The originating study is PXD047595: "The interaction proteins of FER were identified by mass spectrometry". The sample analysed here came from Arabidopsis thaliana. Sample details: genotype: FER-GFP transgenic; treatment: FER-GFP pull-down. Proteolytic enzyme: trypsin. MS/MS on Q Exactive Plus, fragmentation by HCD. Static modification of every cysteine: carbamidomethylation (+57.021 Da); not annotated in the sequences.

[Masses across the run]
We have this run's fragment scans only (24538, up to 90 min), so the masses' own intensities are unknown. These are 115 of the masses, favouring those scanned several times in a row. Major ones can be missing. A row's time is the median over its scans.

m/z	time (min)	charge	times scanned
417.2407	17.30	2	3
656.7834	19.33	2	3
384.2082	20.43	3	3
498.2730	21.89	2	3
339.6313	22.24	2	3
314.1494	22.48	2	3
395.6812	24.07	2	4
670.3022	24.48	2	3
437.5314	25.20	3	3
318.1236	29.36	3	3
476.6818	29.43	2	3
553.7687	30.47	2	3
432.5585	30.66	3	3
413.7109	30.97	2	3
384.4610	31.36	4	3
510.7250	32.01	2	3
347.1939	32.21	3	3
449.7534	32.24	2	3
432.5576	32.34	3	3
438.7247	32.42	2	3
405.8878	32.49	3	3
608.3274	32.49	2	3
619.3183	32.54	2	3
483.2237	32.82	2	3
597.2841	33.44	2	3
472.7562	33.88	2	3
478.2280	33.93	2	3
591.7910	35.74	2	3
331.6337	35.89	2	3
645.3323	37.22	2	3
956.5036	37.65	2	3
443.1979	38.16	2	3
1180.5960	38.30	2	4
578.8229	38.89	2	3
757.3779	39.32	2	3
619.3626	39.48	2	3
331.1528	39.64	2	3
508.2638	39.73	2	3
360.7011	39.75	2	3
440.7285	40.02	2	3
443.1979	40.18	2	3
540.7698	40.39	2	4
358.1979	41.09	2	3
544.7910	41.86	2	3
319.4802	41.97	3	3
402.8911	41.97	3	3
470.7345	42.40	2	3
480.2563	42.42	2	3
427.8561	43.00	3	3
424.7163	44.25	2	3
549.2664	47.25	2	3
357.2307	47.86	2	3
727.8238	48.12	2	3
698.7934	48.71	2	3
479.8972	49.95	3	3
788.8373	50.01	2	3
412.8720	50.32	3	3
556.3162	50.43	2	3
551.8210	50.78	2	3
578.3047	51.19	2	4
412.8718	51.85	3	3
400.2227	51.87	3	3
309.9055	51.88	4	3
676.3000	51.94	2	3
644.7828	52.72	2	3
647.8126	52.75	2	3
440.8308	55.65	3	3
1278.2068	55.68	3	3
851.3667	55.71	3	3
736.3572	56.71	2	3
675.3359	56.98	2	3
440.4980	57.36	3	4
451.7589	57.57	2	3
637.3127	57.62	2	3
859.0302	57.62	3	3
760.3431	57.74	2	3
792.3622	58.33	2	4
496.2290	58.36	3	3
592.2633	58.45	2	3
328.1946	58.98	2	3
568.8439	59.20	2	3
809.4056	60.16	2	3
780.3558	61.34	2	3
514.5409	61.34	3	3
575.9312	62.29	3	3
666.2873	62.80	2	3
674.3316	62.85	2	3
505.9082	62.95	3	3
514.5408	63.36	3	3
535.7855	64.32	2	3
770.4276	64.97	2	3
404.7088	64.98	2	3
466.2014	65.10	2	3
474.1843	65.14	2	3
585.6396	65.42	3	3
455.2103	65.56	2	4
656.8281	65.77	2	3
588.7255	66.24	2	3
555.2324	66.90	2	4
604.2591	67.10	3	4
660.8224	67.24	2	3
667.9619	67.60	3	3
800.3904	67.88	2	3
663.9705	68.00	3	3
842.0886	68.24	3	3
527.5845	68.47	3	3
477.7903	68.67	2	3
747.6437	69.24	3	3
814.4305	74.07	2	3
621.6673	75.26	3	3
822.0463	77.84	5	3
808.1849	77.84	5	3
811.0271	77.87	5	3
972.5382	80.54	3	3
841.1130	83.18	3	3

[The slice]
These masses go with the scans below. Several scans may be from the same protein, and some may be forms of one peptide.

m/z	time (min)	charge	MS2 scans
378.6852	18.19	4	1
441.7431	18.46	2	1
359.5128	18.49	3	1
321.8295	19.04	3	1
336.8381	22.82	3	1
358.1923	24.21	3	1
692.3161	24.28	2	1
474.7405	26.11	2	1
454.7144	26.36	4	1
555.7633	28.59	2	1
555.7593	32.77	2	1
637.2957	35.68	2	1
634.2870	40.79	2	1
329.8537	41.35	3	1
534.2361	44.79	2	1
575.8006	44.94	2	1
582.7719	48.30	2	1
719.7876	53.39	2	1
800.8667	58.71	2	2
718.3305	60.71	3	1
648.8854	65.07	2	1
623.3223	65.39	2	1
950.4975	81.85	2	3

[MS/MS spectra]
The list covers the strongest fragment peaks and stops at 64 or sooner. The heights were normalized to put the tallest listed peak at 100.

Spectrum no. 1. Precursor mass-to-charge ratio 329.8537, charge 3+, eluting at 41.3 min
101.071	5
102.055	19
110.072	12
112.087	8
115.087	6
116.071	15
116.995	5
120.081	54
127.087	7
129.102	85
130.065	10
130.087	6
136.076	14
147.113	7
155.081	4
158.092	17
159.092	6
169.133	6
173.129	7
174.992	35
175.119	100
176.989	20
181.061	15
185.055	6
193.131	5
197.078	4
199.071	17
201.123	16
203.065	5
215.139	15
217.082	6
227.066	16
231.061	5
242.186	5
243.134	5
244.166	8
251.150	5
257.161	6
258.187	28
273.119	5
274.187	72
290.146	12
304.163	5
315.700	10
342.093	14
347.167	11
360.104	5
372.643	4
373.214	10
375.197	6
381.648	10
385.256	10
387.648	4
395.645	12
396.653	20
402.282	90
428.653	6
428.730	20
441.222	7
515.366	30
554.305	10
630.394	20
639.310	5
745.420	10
Putative peptide: IEDDLKVR
Confidence in the match: almost certain
From: V-type proton ATPase subunit C (VHA-C, Q9SDS7)
Identified fragments: E immonium at 102.055, R-NH3 immonium at 112.087, y1-NH3 at 158.092, y1 at 175.119, y3-NH3++ at 193.131, int DD-CO at 203.065, a2 at 215.139, int DD at 231.061, int LK at 242.186, b2 at 243.134, y2-NH3 at 257.161, y4++ at 258.187, y2 at 274.187, y5++ at 315.700, int EDD-H2O at 342.093, int EDD at 360.104, y6++ at 373.214, y3-NH3 at 385.256, y3 at 402.282, y7-H2O++ at 428.730, y4 at 515.366, y5 at 630.394, y6 at 745.420

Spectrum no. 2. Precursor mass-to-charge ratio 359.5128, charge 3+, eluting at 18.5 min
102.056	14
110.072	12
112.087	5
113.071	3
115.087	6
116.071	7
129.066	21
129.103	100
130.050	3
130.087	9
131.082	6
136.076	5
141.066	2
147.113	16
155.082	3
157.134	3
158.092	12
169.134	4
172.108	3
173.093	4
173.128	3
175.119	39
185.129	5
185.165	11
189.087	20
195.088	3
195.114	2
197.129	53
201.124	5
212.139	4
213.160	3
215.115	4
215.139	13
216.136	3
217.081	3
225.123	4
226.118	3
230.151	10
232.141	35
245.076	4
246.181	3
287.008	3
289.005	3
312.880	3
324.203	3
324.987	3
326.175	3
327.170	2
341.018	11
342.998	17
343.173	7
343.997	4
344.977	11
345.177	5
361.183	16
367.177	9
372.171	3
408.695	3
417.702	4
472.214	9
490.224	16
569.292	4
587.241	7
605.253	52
Putative peptide: EITKDEEGR
Confidence in the match: almost certain
From: Glutamate--tRNA ligase, cytoplasmic (At5g26710, O82462)
Identified fragments: a1 at 102.056, R-NH3 immonium at 112.087, y1-NH3 at 158.092, y1 at 175.119, y2-NH3 at 215.115, a2 at 215.139, b2-H2O at 225.123, y2 at 232.141, b3-H2O at 326.175, y3-H2O at 343.173, int TKD at 345.177, y3 at 361.183, y6++ at 367.177, y7-H2O++ at 408.695, y7++ at 417.702, y4-H2O at 472.214, y4 at 490.224, b5-H2O at 569.292, y5-H2O at 587.241, y5 at 605.253

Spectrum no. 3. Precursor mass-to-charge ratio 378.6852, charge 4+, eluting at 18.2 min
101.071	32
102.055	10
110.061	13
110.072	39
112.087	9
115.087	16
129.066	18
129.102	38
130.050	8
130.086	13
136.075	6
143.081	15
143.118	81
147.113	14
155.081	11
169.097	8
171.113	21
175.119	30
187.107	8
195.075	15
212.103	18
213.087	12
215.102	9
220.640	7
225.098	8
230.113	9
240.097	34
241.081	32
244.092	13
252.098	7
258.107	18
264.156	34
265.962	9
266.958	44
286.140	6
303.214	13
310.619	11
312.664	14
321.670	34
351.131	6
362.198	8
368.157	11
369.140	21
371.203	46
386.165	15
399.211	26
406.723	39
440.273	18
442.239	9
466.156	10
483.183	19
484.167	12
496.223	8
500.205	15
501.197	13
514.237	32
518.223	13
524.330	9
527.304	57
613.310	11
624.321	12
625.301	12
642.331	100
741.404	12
Putative peptide: QEQDQAAVDSHRK
Confidence in the match: almost certain
From: 3-ketoacyl-CoA thiolase 2, peroxisomal (PED1, Q56WD9)
Identified fragments: a1 at 101.071, E immonium at 102.055, H immonium at 110.072, R-NH3 immonium at 112.087, int AA-CO at 115.087, y1-H2O at 129.102, y1-NH3 at 130.086, int AA at 143.081, int AV-CO at 143.118, y1 at 147.113, int AV at 171.113, int VD-CO at 187.107, int VD at 215.102, y3++ at 220.640, int SH at 225.098, a2 at 230.113, b2-H2O at 240.097, b2-NH3 at 241.081, int QD at 244.092, b2 at 258.107, y4++ at 264.156, int AVD at 286.140, y2 at 303.214, y5-H2O++ at 312.664, y5++ at 321.670, y6-H2O++ at 362.198, b3-H2O at 368.157, b3-NH3 at 369.140, y6++ at 371.203, b3 at 386.165, y7++ at 406.723, y3 at 440.273, y8++ at 442.239, b4-H2O at 483.183, b4-NH3 at 484.167, int DSHR at 496.223, b4 at 501.197, y4 at 527.304, y5-H2O at 624.321, y5-NH3 at 625.301, y5 at 642.331, y6 at 741.404

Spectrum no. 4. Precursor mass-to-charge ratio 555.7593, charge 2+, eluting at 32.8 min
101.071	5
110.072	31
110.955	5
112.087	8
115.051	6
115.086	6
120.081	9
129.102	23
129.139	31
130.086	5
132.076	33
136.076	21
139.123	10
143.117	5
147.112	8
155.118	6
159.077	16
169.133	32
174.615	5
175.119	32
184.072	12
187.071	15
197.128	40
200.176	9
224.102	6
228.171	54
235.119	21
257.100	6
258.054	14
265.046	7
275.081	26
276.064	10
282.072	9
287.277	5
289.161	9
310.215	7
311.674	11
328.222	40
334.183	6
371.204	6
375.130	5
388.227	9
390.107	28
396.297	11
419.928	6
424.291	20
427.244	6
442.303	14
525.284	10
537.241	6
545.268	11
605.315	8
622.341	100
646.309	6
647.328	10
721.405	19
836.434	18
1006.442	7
Putative peptide: NCDVPHVNR
Confidence in the match: almost certain
From: Eukaryotic translation initiation factor 5A-2 (ELF5A-2, Q93VP3) (or a close relative)
Identified fragments: H immonium at 110.072, R-NH3 immonium at 112.087, y1 at 175.119, b2-NH3 at 258.054, b2 at 275.081, y2 at 289.161, y5++ at 311.674, y3-NH3 at 371.204, int CDV at 375.130, y3 at 388.227, b3 at 390.107, y4 at 525.284, y5-NH3 at 605.315, y5 at 622.341, y6 at 721.405, y7 at 836.434

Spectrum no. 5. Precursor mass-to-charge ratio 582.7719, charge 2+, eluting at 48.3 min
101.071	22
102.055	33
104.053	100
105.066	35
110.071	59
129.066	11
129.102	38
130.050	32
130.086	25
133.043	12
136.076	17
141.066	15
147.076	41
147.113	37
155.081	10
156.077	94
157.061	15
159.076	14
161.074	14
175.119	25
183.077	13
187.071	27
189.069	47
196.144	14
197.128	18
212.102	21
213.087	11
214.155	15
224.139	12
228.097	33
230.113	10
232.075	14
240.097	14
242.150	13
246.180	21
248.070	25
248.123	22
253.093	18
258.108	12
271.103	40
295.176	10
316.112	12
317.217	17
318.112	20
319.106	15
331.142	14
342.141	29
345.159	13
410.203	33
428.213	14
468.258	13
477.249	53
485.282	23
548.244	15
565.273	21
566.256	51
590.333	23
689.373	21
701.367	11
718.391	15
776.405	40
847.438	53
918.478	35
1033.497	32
Putative peptide: MGEEQICAVK
Confidence in the match: almost certain
From: Eukaryotic translation initiation factor 5A-2 (ELF5A-2, Q93VP3)
Identified fragments: Q immonium at 101.071, E immonium at 102.055, M immonium at 104.053, y1-H2O at 129.102, y1-NH3 at 130.086, C(cam) immonium at 133.043, y1 at 147.113, a2 at 161.074, b2 at 189.069, y2 at 246.180, int GEE at 316.112, y3 at 317.217, b3 at 318.112, int CAV at 331.142, int ICA at 345.159, y4 at 477.249, y5 at 590.333, y6-NH3 at 701.367, y6 at 718.391, y7 at 847.438, y9 at 1033.497

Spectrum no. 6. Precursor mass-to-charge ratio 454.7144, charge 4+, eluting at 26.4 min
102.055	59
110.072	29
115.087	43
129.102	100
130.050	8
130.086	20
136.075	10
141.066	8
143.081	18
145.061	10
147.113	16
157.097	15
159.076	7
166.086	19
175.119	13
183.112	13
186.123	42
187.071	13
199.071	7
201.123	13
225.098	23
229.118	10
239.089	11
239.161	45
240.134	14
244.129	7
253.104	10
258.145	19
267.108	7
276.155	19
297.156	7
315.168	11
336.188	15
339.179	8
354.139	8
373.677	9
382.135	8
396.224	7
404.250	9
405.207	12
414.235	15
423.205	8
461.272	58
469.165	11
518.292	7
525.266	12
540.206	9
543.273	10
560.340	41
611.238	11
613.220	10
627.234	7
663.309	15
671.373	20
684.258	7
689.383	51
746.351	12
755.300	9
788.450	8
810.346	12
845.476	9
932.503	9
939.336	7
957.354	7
Putative peptide: AASHEDSGESGVEVGKEK
Confidence in the match: almost certain
From: Protein FATTY ACID EXPORT 3, chloroplastic (FAX3, Q9ZVH7)
Identified fragments: E immonium at 102.055, H immonium at 110.072, a2 at 115.087, y1-H2O at 129.102, y1-NH3 at 130.086, b2 at 143.081, y1 at 147.113, int SGV at 244.129, y2-H2O at 258.145, y2 at 276.155, int GKE-H2O at 297.156, int GKE at 315.168, y6-H2O++ at 336.188, int SHE at 354.139, int HED at 382.135, y3 at 404.250, y8-H2O++ at 414.235, y4 at 461.272, int SHED at 469.165, y5 at 560.340, b6 at 611.238, y6-H2O at 671.373, y6 at 689.383, b8 at 755.300, y7 at 788.450, y8 at 845.476, y9 at 932.503

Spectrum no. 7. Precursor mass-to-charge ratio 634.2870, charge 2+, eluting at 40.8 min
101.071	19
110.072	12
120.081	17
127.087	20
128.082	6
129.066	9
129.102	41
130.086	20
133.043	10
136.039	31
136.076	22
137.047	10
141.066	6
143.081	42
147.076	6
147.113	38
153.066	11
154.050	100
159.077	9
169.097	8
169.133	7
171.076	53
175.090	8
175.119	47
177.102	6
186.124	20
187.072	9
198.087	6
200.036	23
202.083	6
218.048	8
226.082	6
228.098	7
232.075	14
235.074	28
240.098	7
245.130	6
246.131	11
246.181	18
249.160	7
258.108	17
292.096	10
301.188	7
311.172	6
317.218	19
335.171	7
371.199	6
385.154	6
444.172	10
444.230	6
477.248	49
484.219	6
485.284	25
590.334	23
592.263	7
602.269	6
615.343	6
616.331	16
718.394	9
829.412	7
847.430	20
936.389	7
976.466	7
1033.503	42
Against scan 5, this peptide measures about 103.03 Da heavier. Recurring here: scan 5's y1, y2, y3, y4, y5, y6, y7 and y9. Moved by the same mass: scan 5's b2 to 292.096 (b3 here).
Putative peptide: SM(+15.99)GEEQICAVK
Confidence in the match: almost certain
From: Eukaryotic translation initiation factor 5A-2 (ELF5A-2, Q93VP3)
Identified fragments: Q immonium at 101.071, y1-H2O at 129.102, y1-NH3 at 130.086, C(cam) immonium at 133.043, y1 at 147.113, b2-CH4SO at 171.076, b3-CH4SO at 228.098, b2 at 235.074, y2 at 246.181, b3 at 292.096, y3 at 317.218, int GEEQ at 444.172, int ICAV at 444.230, y4 at 477.248, y5 at 590.334, y6 at 718.394, y7-H2O at 829.412, y7 at 847.430, y8 at 976.466, y9 at 1033.503

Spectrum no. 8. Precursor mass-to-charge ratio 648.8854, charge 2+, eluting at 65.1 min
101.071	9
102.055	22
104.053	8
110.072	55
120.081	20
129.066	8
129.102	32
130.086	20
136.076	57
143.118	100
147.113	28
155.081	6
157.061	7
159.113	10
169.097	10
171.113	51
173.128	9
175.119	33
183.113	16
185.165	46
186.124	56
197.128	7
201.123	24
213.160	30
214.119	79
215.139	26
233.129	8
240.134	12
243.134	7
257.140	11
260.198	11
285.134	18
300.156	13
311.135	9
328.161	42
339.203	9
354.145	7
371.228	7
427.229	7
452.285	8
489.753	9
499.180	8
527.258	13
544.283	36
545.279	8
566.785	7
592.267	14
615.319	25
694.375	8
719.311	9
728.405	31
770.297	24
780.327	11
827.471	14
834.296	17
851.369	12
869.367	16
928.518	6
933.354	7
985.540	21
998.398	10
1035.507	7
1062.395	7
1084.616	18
Putative peptide: IVVGTVLAPGSQR
Confidence in the match: more likely than not
Other candidates: IVVGTVIAPGSQR (less likely)
From: 3-ketoacyl-CoA thiolase 2, peroxisomal (PED1, Q56WD9) (or a close relative)
Identified fragments (best match): Q immonium at 101.071, y1 at 175.119, a2 at 185.165, b2 at 213.160, int LAPG at 339.203, int GTVL at 371.228, b5-H2O at 452.285, y5-NH3 at 527.258, y5 at 544.283, y6 at 615.319, y7 at 728.405, y8 at 827.471, y9 at 928.518, y10 at 985.540, y11 at 1084.616

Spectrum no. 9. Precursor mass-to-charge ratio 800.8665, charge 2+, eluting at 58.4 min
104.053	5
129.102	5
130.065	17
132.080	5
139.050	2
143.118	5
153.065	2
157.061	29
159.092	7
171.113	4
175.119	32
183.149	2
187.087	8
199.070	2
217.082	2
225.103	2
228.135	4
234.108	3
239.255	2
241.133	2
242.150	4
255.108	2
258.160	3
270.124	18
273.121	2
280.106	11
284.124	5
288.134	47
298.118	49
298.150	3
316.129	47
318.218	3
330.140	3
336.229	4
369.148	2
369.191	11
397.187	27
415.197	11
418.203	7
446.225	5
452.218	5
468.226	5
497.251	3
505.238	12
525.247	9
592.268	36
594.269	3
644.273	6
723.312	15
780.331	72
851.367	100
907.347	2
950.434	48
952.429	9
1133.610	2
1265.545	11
Putative peptide: unidentified

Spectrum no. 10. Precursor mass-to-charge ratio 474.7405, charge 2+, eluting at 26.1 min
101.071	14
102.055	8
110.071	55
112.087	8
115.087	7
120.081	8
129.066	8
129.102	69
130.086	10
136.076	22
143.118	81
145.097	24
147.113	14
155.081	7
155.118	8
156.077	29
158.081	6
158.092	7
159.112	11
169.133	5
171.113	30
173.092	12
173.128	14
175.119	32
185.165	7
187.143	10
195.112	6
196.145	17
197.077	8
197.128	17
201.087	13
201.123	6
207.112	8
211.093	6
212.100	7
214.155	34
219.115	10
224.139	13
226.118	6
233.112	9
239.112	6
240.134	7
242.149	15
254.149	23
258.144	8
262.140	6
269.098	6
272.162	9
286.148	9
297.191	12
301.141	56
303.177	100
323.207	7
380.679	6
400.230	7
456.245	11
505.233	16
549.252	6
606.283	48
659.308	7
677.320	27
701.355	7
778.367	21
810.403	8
Putative peptide: GLTATSDQR
Confidence in the match: almost certain
From: Probable plastid-lipid-associated protein 10, chloroplastic (PAP10, Q8W4F1)
Identified fragments: Q immonium at 101.071, R-NH3 immonium at 112.087, a2 at 143.118, y1-NH3 at 158.092, b2 at 171.113, y1 at 175.119, b3-H2O at 254.149, b3 at 272.162, y2-NH3 at 286.148, y2 at 303.177, y7-H2O++ at 380.679, y4 at 505.233, y5 at 606.283, y6-H2O at 659.308, y6 at 677.320, y7 at 778.367

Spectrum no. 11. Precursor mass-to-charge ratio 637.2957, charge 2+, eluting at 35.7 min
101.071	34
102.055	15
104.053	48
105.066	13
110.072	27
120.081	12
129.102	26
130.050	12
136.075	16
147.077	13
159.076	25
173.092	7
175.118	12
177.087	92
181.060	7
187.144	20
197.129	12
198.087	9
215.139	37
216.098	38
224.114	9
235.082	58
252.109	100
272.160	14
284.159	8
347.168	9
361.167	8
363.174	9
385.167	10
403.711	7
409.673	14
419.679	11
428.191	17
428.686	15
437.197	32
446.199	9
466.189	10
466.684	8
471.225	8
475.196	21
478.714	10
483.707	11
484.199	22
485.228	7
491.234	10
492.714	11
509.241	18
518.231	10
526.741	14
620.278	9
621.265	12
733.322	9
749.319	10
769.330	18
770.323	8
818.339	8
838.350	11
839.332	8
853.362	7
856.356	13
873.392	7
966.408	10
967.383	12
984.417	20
Putative peptide: NHKEEMSQLTG
Confidence in the match: almost certain
From: Keratin, type I cytoskeletal 9 (KRT9, P35527, Homo sapiens) (or a close relative), a common contaminant
Identified fragments: Q immonium at 101.071, E immonium at 102.055, M immonium at 104.053, H immonium at 110.072, y2-H2O at 159.076, y2 at 177.087, int LT-CO at 187.144, int LT-H2O at 197.129, int SQ-H2O at 198.087, int LT at 215.139, int SQ at 216.098, a2 at 224.114, b2-NH3 at 235.082, b2 at 252.109, y3-H2O at 272.160, b3-NH3 at 363.174, b6++ at 385.167, b7-H2O++ at 419.679, b7++ at 428.686, b8-H2O++ at 483.707, b8-NH3++ at 484.199, b4-H2O at 491.234, b8++ at 492.714, b4 at 509.241, int KEEM at 518.231, b5-H2O at 620.278, b5-NH3 at 621.265, b6 at 769.330, b7-H2O at 838.350, b7-NH3 at 839.332, b7 at 856.356, b8-H2O at 966.408, b8-NH3 at 967.383, b8 at 984.417

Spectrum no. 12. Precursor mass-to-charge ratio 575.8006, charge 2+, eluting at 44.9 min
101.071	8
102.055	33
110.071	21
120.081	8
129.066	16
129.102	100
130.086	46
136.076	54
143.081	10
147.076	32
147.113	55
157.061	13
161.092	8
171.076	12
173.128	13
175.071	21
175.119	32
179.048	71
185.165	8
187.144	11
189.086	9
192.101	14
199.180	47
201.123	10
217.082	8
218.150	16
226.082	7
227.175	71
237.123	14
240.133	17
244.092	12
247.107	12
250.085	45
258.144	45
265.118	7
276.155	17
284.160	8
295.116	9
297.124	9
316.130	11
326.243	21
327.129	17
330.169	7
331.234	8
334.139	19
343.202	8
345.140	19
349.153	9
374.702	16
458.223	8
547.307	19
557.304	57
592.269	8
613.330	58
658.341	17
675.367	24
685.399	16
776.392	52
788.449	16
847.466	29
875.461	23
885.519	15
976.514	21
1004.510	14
Putative peptide: SSSTIQSEIAK
Confidence in the match: almost certain
From: Serine hydroxymethyltransferase 1, mitochondrial (SHM1, Q9SZJ5)
Identified fragments: Q immonium at 101.071, E immonium at 102.055, y1-H2O at 129.102, y1-NH3 at 130.086, a2 at 147.076, y1 at 147.113, b2-H2O at 157.061, b2 at 175.071, y2-NH3 at 201.123, y2 at 218.150, b3-H2O at 244.092, y3 at 331.234, b4-H2O at 345.140, b5-H2O at 458.223, y5 at 547.307, y6-NH3 at 658.341, y6 at 675.367, y7 at 788.449

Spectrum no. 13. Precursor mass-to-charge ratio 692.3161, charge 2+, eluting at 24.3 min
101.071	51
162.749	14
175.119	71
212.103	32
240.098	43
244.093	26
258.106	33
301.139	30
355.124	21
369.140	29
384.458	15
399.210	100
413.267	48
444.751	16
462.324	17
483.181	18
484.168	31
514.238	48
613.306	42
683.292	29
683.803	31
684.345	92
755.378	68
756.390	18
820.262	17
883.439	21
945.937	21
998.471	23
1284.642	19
Relative to scan 3, this peptide measures about 128.09 Da lighter. Recurring here: scan 3's b2. Moved by the same mass: that scan's y2 to 175.119 (y1 here), y4 to 399.210 (y3 here), y5 to 514.238 (y4 here), y6 to 613.306 (y5 here).
Putative peptide: QEQDQAAVDSHR
Confidence in the match: almost certain
From: 3-ketoacyl-CoA thiolase 2, peroxisomal (PED1, Q56WD9)
Identified fragments: a1 at 101.071, y1 at 175.119, b2-H2O at 240.098, int QD at 244.093, b2 at 258.106, b3-NH3 at 369.140, y3 at 399.210, b4-H2O at 483.181, b4-NH3 at 484.168, y4 at 514.238, y5 at 613.306, p-NH3++ at 683.803, y6 at 684.345, y7 at 755.378, y8 at 883.439, y9 at 998.471

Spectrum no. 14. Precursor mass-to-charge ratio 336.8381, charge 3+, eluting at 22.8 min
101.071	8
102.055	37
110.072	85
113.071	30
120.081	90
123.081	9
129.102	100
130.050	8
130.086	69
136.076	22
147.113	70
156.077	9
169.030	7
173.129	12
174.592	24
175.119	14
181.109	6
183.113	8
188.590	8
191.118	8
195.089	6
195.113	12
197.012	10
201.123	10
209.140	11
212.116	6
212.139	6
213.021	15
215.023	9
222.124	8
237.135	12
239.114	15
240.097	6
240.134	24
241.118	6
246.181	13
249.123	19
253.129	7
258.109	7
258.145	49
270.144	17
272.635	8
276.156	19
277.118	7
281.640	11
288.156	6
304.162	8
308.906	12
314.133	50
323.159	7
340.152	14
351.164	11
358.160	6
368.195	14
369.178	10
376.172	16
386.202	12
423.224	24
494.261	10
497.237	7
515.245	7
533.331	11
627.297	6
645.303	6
Putative peptide: KEQEAFEK
Confidence in the match: almost certain
From: NADH dehydrogenase [ubiquinone] 1 alpha subcomplex subunit 8-A (At3g06310, Q9SQT4) (or a close relative)
Identified fragments: Q immonium at 101.071, E immonium at 102.055, F immonium at 120.081, y1-H2O at 129.102, y1-NH3 at 130.086, y1 at 147.113, y3++ at 212.116, b2-H2O at 240.134, b2-NH3 at 241.118, b4-H2O++ at 249.123, b2 at 258.145, y2 at 276.156, b3-H2O at 368.195, b3-NH3 at 369.178, b3 at 386.202, y3 at 423.224, y4 at 494.261, b4-H2O at 497.237, b4 at 515.245

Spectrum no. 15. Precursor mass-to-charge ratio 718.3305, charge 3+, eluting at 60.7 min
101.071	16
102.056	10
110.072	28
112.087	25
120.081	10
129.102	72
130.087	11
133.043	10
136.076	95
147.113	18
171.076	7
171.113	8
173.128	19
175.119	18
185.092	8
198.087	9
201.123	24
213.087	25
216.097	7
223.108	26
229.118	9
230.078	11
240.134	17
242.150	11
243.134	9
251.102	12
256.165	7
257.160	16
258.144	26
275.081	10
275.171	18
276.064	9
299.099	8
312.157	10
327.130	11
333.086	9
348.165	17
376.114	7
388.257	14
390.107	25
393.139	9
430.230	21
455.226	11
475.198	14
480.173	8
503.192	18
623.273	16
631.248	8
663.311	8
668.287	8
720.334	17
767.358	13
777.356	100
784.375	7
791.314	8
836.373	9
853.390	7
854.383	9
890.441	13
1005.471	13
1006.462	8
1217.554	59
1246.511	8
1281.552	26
Putative peptide: QSEKPDVSYNDIGGCDIQK
Confidence in the match: almost certain
From: 26S proteasome regulatory subunit 6B homolog (RPT3, Q9SEI4)
Identified fragments: a1 at 101.071, E immonium at 102.056, y1-H2O at 129.102, y1-NH3 at 130.087, C(cam) immonium at 133.043, Y immonium at 136.076, y1 at 147.113, int IG at 171.113, int PD-CO at 185.092, b2-H2O at 198.087, int DI-CO at 201.123, int PD at 213.087, b2 at 216.097, int SY-CO at 223.108, int DI at 229.118, int ND at 230.078, int IQ at 242.150, int SY at 251.102, y2-H2O at 257.160, y2-NH3 at 258.144, int GGC at 275.081, y2 at 275.171, int CD at 276.064, int PDV at 312.157, b3-H2O at 327.130, int GCD at 333.086, y3 at 388.257, int GGCD at 390.107, int YND at 393.139, b4-H2O at 455.226, int SYND at 480.173, b11-H2O++ at 623.273, y5 at 663.311, b6-NH3 at 668.287, y6 at 720.334, b7-NH3 at 767.358, y7 at 777.356, b7 at 784.375, b8-NH3 at 854.383, y8 at 890.441, y9 at 1005.471, b11-NH3 at 1246.511

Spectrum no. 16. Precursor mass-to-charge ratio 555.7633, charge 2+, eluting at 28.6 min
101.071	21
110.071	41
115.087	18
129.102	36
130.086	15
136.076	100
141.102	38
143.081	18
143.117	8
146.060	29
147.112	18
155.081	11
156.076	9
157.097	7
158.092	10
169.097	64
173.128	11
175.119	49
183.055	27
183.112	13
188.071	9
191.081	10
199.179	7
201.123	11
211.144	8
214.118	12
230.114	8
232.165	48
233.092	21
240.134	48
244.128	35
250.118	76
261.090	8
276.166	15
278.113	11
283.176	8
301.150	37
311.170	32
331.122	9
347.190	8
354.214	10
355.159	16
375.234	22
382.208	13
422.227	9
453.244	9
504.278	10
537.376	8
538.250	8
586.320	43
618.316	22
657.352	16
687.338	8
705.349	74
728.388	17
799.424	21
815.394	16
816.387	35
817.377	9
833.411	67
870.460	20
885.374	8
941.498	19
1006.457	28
Putative peptide: NYQSNEVTR
Confidence in the match: almost certain
From: Cysteine-rich receptor-like protein kinase 11 (CRK11, Q9ZP16) (or a close relative)
Identified fragments: Q immonium at 101.071, Y immonium at 136.076, y1-NH3 at 158.092, int VT-CO at 173.128, y1 at 175.119, int VT-H2O at 183.112, int VT at 201.123, y4-NH3++ at 244.128, a2 at 250.118, b2-NH3 at 261.090, y2 at 276.166, b2 at 278.113, y5-NH3++ at 301.150, int SNE at 331.122, y3 at 375.234, y4 at 504.278, y5 at 618.316, y6-H2O at 687.338, y6 at 705.349, y7-H2O at 815.394, y7-NH3 at 816.387, y7 at 833.411

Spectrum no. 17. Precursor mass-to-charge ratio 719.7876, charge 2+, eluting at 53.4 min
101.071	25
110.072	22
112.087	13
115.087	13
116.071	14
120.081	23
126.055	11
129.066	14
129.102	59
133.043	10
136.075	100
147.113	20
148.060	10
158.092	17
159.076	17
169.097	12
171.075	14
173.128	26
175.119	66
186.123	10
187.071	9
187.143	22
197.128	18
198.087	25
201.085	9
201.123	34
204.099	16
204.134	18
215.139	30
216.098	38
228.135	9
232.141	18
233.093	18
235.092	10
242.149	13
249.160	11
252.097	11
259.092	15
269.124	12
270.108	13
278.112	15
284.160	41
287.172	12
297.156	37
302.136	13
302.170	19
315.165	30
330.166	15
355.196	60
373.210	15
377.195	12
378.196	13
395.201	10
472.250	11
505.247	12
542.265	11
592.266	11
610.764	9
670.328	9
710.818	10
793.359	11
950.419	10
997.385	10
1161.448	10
Putative peptide: YNSDCEQFYGR
Confidence in the match: almost certain
From: Glycine-rich domain-containing protein 1 (GRDP1, Q9ZQ47)
Identified fragments: Q immonium at 101.071, R-NH3 immonium at 112.087, F immonium at 120.081, C(cam) immonium at 133.043, Y immonium at 136.075, y1-NH3 at 158.092, y1 at 175.119, y2 at 232.141, b2 at 278.112, y3-H2O at 377.195, y3 at 395.201, y4 at 542.265, y5 at 670.328, y9 at 1161.448

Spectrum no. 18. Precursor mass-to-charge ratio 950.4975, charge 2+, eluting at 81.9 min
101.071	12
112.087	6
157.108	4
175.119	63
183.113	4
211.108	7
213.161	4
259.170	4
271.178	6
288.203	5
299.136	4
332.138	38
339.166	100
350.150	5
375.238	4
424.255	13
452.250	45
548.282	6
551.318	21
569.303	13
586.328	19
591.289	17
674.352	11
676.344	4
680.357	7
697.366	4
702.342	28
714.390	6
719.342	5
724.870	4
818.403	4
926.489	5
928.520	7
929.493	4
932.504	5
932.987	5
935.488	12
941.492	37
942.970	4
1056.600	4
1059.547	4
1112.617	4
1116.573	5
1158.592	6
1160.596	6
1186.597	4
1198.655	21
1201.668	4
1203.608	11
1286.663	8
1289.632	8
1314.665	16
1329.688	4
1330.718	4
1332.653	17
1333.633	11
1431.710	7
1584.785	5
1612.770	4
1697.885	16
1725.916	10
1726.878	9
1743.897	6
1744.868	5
Putative peptide: unidentified

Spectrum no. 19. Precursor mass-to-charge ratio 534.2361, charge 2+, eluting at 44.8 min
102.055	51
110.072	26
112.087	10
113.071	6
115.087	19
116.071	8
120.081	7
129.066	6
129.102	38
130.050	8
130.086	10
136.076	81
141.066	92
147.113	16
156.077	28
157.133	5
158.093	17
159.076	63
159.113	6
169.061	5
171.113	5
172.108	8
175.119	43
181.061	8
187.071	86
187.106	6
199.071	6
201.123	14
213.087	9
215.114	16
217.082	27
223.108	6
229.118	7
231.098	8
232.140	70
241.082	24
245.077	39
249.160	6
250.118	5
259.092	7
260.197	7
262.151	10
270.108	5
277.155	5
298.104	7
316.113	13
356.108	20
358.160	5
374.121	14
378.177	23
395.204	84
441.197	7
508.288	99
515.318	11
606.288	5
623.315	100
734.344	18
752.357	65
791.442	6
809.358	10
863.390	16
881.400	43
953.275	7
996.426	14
Putative peptide: ADEEDLYGR
Confidence in the match: almost certain
From: 26S proteasome regulatory subunit 6B homolog (RPT3, Q9SEI4)
Identified fragments: E immonium at 102.055, R-NH3 immonium at 112.087, Y immonium at 136.076, y1-NH3 at 158.093, a2 at 159.076, b2-H2O at 169.061, y1 at 175.119, b2 at 187.071, int DL-CO at 201.123, y2-NH3 at 215.114, int DE-CO at 217.082, int DL at 229.118, int EE-CO at 231.098, y2 at 232.140, int EE-H2O at 241.082, int DE at 245.077, int LY-CO at 249.160, int EE at 259.092, int LY at 277.155, b3-H2O at 298.104, b3 at 316.113, int DEE-H2O at 356.108, int EDL at 358.160, int DEE at 374.121, y3-NH3 at 378.177, y3 at 395.204, y4 at 508.288, y5-NH3 at 606.288, y5 at 623.315, y6-H2O at 734.344, y6 at 752.357, y7-H2O at 863.390, y7 at 881.400, y8 at 996.426

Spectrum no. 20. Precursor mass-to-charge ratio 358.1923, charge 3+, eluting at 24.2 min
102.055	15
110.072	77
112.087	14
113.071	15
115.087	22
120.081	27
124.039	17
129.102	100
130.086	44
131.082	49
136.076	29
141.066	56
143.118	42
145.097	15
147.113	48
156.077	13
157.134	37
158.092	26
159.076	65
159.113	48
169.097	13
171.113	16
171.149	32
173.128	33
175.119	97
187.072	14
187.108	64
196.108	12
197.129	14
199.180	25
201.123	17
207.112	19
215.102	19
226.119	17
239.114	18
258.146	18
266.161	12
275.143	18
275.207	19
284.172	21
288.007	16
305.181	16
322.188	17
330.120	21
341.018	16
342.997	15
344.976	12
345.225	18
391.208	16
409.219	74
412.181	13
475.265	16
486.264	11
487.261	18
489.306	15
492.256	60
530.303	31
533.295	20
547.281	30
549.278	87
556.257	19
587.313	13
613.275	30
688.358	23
Putative peptide: ADVVTTTTHK
Confidence in the match: almost certain
From: Serine hydroxymethyltransferase 1, mitochondrial (SHM1, Q9SZJ5) (or a close relative)
Identified fragments: H immonium at 110.072, y1-H2O at 129.102, y1-NH3 at 130.086, y1 at 147.113, a2 at 159.076, b2 at 187.072, a3 at 258.146, y2-H2O at 266.161, y2 at 284.172, b5 at 486.264, y9-H2O++ at 492.256, b6 at 587.313, b7 at 688.358

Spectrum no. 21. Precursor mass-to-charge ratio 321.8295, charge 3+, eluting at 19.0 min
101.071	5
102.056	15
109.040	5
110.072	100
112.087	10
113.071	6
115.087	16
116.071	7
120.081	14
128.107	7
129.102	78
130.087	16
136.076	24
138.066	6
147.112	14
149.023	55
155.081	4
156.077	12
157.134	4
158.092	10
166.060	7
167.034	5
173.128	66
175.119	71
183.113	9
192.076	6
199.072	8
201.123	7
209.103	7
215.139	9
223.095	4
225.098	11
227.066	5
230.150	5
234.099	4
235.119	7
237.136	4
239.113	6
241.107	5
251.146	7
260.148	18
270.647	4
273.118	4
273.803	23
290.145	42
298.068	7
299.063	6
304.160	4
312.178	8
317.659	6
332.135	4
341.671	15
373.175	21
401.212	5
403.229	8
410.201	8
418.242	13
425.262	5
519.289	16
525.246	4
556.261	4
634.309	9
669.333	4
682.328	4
Putative peptide: SLEDTKN(+0.98)R
Confidence in the match: almost certain
From: Keratin, type I cytoskeletal 9 (KRT9, P35527, Homo sapiens) (or a close relative), a common contaminant
Identified fragments: E immonium at 102.056, R-NH3 immonium at 112.087, y1-NH3 at 158.092, a2 at 173.128, y1 at 175.119, b2-H2O at 183.113, b2 at 201.123, y4++ at 260.148, y2-NH3 at 273.118, y2 at 290.145, y5++ at 317.659, y6-H2O++ at 373.175, y3-NH3 at 401.212, y3 at 418.242, y4 at 519.289, y5 at 634.309

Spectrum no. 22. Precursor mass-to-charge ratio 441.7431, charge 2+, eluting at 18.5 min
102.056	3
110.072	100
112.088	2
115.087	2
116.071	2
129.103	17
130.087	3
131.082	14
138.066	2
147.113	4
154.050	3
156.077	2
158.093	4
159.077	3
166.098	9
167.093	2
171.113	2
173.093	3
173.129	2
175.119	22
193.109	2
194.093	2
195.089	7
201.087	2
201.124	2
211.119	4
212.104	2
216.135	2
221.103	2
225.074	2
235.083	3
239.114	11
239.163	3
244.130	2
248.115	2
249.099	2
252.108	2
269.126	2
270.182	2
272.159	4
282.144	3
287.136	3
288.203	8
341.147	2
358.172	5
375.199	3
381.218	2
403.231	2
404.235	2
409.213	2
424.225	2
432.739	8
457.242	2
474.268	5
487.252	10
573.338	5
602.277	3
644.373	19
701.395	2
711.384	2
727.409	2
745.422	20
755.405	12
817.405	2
Putative peptide: HTAVVAER
Confidence in the match: almost certain
From: Glutamate--tRNA ligase, cytoplasmic (At5g26710, O82462)
Identified fragments: E immonium at 102.056, H immonium at 110.072, R-NH3 immonium at 112.088, y1-NH3 at 158.093, int AV at 171.113, int TA at 173.093, y1 at 175.119, int AE at 201.087, a2 at 211.119, b2-H2O at 221.103, b2 at 239.114, int AVV at 270.182, int TAV at 272.159, y2-NH3 at 287.136, y3-NH3 at 358.172, y3 at 375.199, p-H2O++ at 432.739, y4-NH3 at 457.242, y4 at 474.268, y5 at 573.338, y6 at 644.373, y7-H2O at 727.409, y7 at 745.422

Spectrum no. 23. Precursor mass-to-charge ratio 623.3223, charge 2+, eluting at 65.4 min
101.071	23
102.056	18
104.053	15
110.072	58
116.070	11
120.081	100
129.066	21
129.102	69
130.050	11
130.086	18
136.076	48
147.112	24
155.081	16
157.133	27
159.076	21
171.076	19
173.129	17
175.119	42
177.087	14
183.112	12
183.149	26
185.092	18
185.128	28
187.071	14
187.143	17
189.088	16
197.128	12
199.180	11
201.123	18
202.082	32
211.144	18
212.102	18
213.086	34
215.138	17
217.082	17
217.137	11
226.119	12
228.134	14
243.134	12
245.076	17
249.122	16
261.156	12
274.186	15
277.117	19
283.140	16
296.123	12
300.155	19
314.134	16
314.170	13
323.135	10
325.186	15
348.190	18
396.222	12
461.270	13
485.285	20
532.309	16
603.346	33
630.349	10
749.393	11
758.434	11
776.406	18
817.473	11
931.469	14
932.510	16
Putative peptide: TDPDTLAALSGGK
Confidence in the match: almost certain
From: Outer envelope protein 61 (OEP61, B7ZWR6)
Identified fragments: y1-H2O at 129.102, y1-NH3 at 130.086, y1 at 147.112, a2 at 189.088, b2 at 217.082, y3 at 261.156, b3-H2O at 296.123, b3 at 314.134, y4 at 348.190, y5 at 461.270, y6 at 532.309, y7 at 603.346, y9 at 817.473, y10 at 932.510

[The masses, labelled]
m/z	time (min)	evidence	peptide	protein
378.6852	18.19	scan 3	QEQDQAAVDSHRK	PED1
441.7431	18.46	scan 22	HTAVVAER	At5g26710
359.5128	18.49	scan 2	EITKDEEGR	At5g26710
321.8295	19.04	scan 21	SLEDTKN(+0.98)R	KRT9 of Homo sapiens (or a close relative), a contaminant
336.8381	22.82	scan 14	KEQEAFEK	At3g06310 (or a close relative)
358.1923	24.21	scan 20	ADVVTTTTHK	SHM1 (or a close relative)
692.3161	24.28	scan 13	QEQDQAAVDSHR	PED1
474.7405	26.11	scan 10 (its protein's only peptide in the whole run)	GLTATSDQR	PAP10 (rests on one peptide)
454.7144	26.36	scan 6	AASHEDSGESGVEVGKEK	FAX3
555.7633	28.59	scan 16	NYQSNEVTR	CRK11 (or a close relative)
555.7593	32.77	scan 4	NCDVPHVNR	ELF5A-2 (or a close relative)
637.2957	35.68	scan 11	NHKEEMSQLTG	KRT9 of Homo sapiens (or a close relative), a contaminant
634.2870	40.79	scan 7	SM(+15.99)GEEQICAVK	ELF5A-2
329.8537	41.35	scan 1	IEDDLKVR	VHA-C
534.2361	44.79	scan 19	ADEEDLYGR	RPT3
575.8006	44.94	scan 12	SSSTIQSEIAK	SHM1
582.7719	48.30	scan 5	MGEEQICAVK	ELF5A-2
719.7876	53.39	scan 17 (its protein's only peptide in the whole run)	YNSDCEQFYGR	GRDP1 (rests on one peptide)
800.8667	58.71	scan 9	unknown	-
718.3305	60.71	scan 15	QSEKPDVSYNDIGGCDIQK	RPT3
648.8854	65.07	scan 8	IVVGTVLAPGSQR (I or L uncertain)	PED1 (or a close relative)
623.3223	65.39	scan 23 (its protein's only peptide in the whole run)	TDPDTLAALSGGK	OEP61 (rests on one peptide)
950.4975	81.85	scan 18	unknown	-

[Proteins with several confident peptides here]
- Scans 2 and 22: 2 peptides of Glutamate--tRNA ligase, cytoplasmic (At5g26710, O82462). These scans cover residues 523-530 and 596-604 of its 719 residues.
- Scans 3, 8 and 13: 3 peptides of 3-ketoacyl-CoA thiolase 2, peroxisomal (PED1, Q56WD9). These scans cover residues 100-112 and 212-224 of its 462 residues. 1 of the peptides could also come from a close relative.
- Scans 4, 5 and 7: 3 peptides of Eukaryotic translation initiation factor 5A-2 (ELF5A-2, Q93VP3). These scans cover residues 79-87 and 143-153 of its 159 residues. 1 of the peptides could also come from a close relative.
- Scans 11 and 21: 2 peptides of Keratin, type I cytoskeletal 9 (KRT9, P35527, Homo sapiens), a common contaminant. These scans cover residues 291-301 and 397-404 of its 623 residues.
- Scans 12 and 20: 2 peptides of Serine hydroxymethyltransferase 1, mitochondrial (SHM1, Q9SZJ5). These scans cover residues 277-286 and 481-491 of its 517 residues. 1 of the peptides could also come from a close relative.
- Scans 15 and 19: 2 peptides of 26S proteasome regulatory subunit 6B homolog (RPT3, Q9SEI4). These scans cover residues 25-33 and 146-164 of its 408 residues.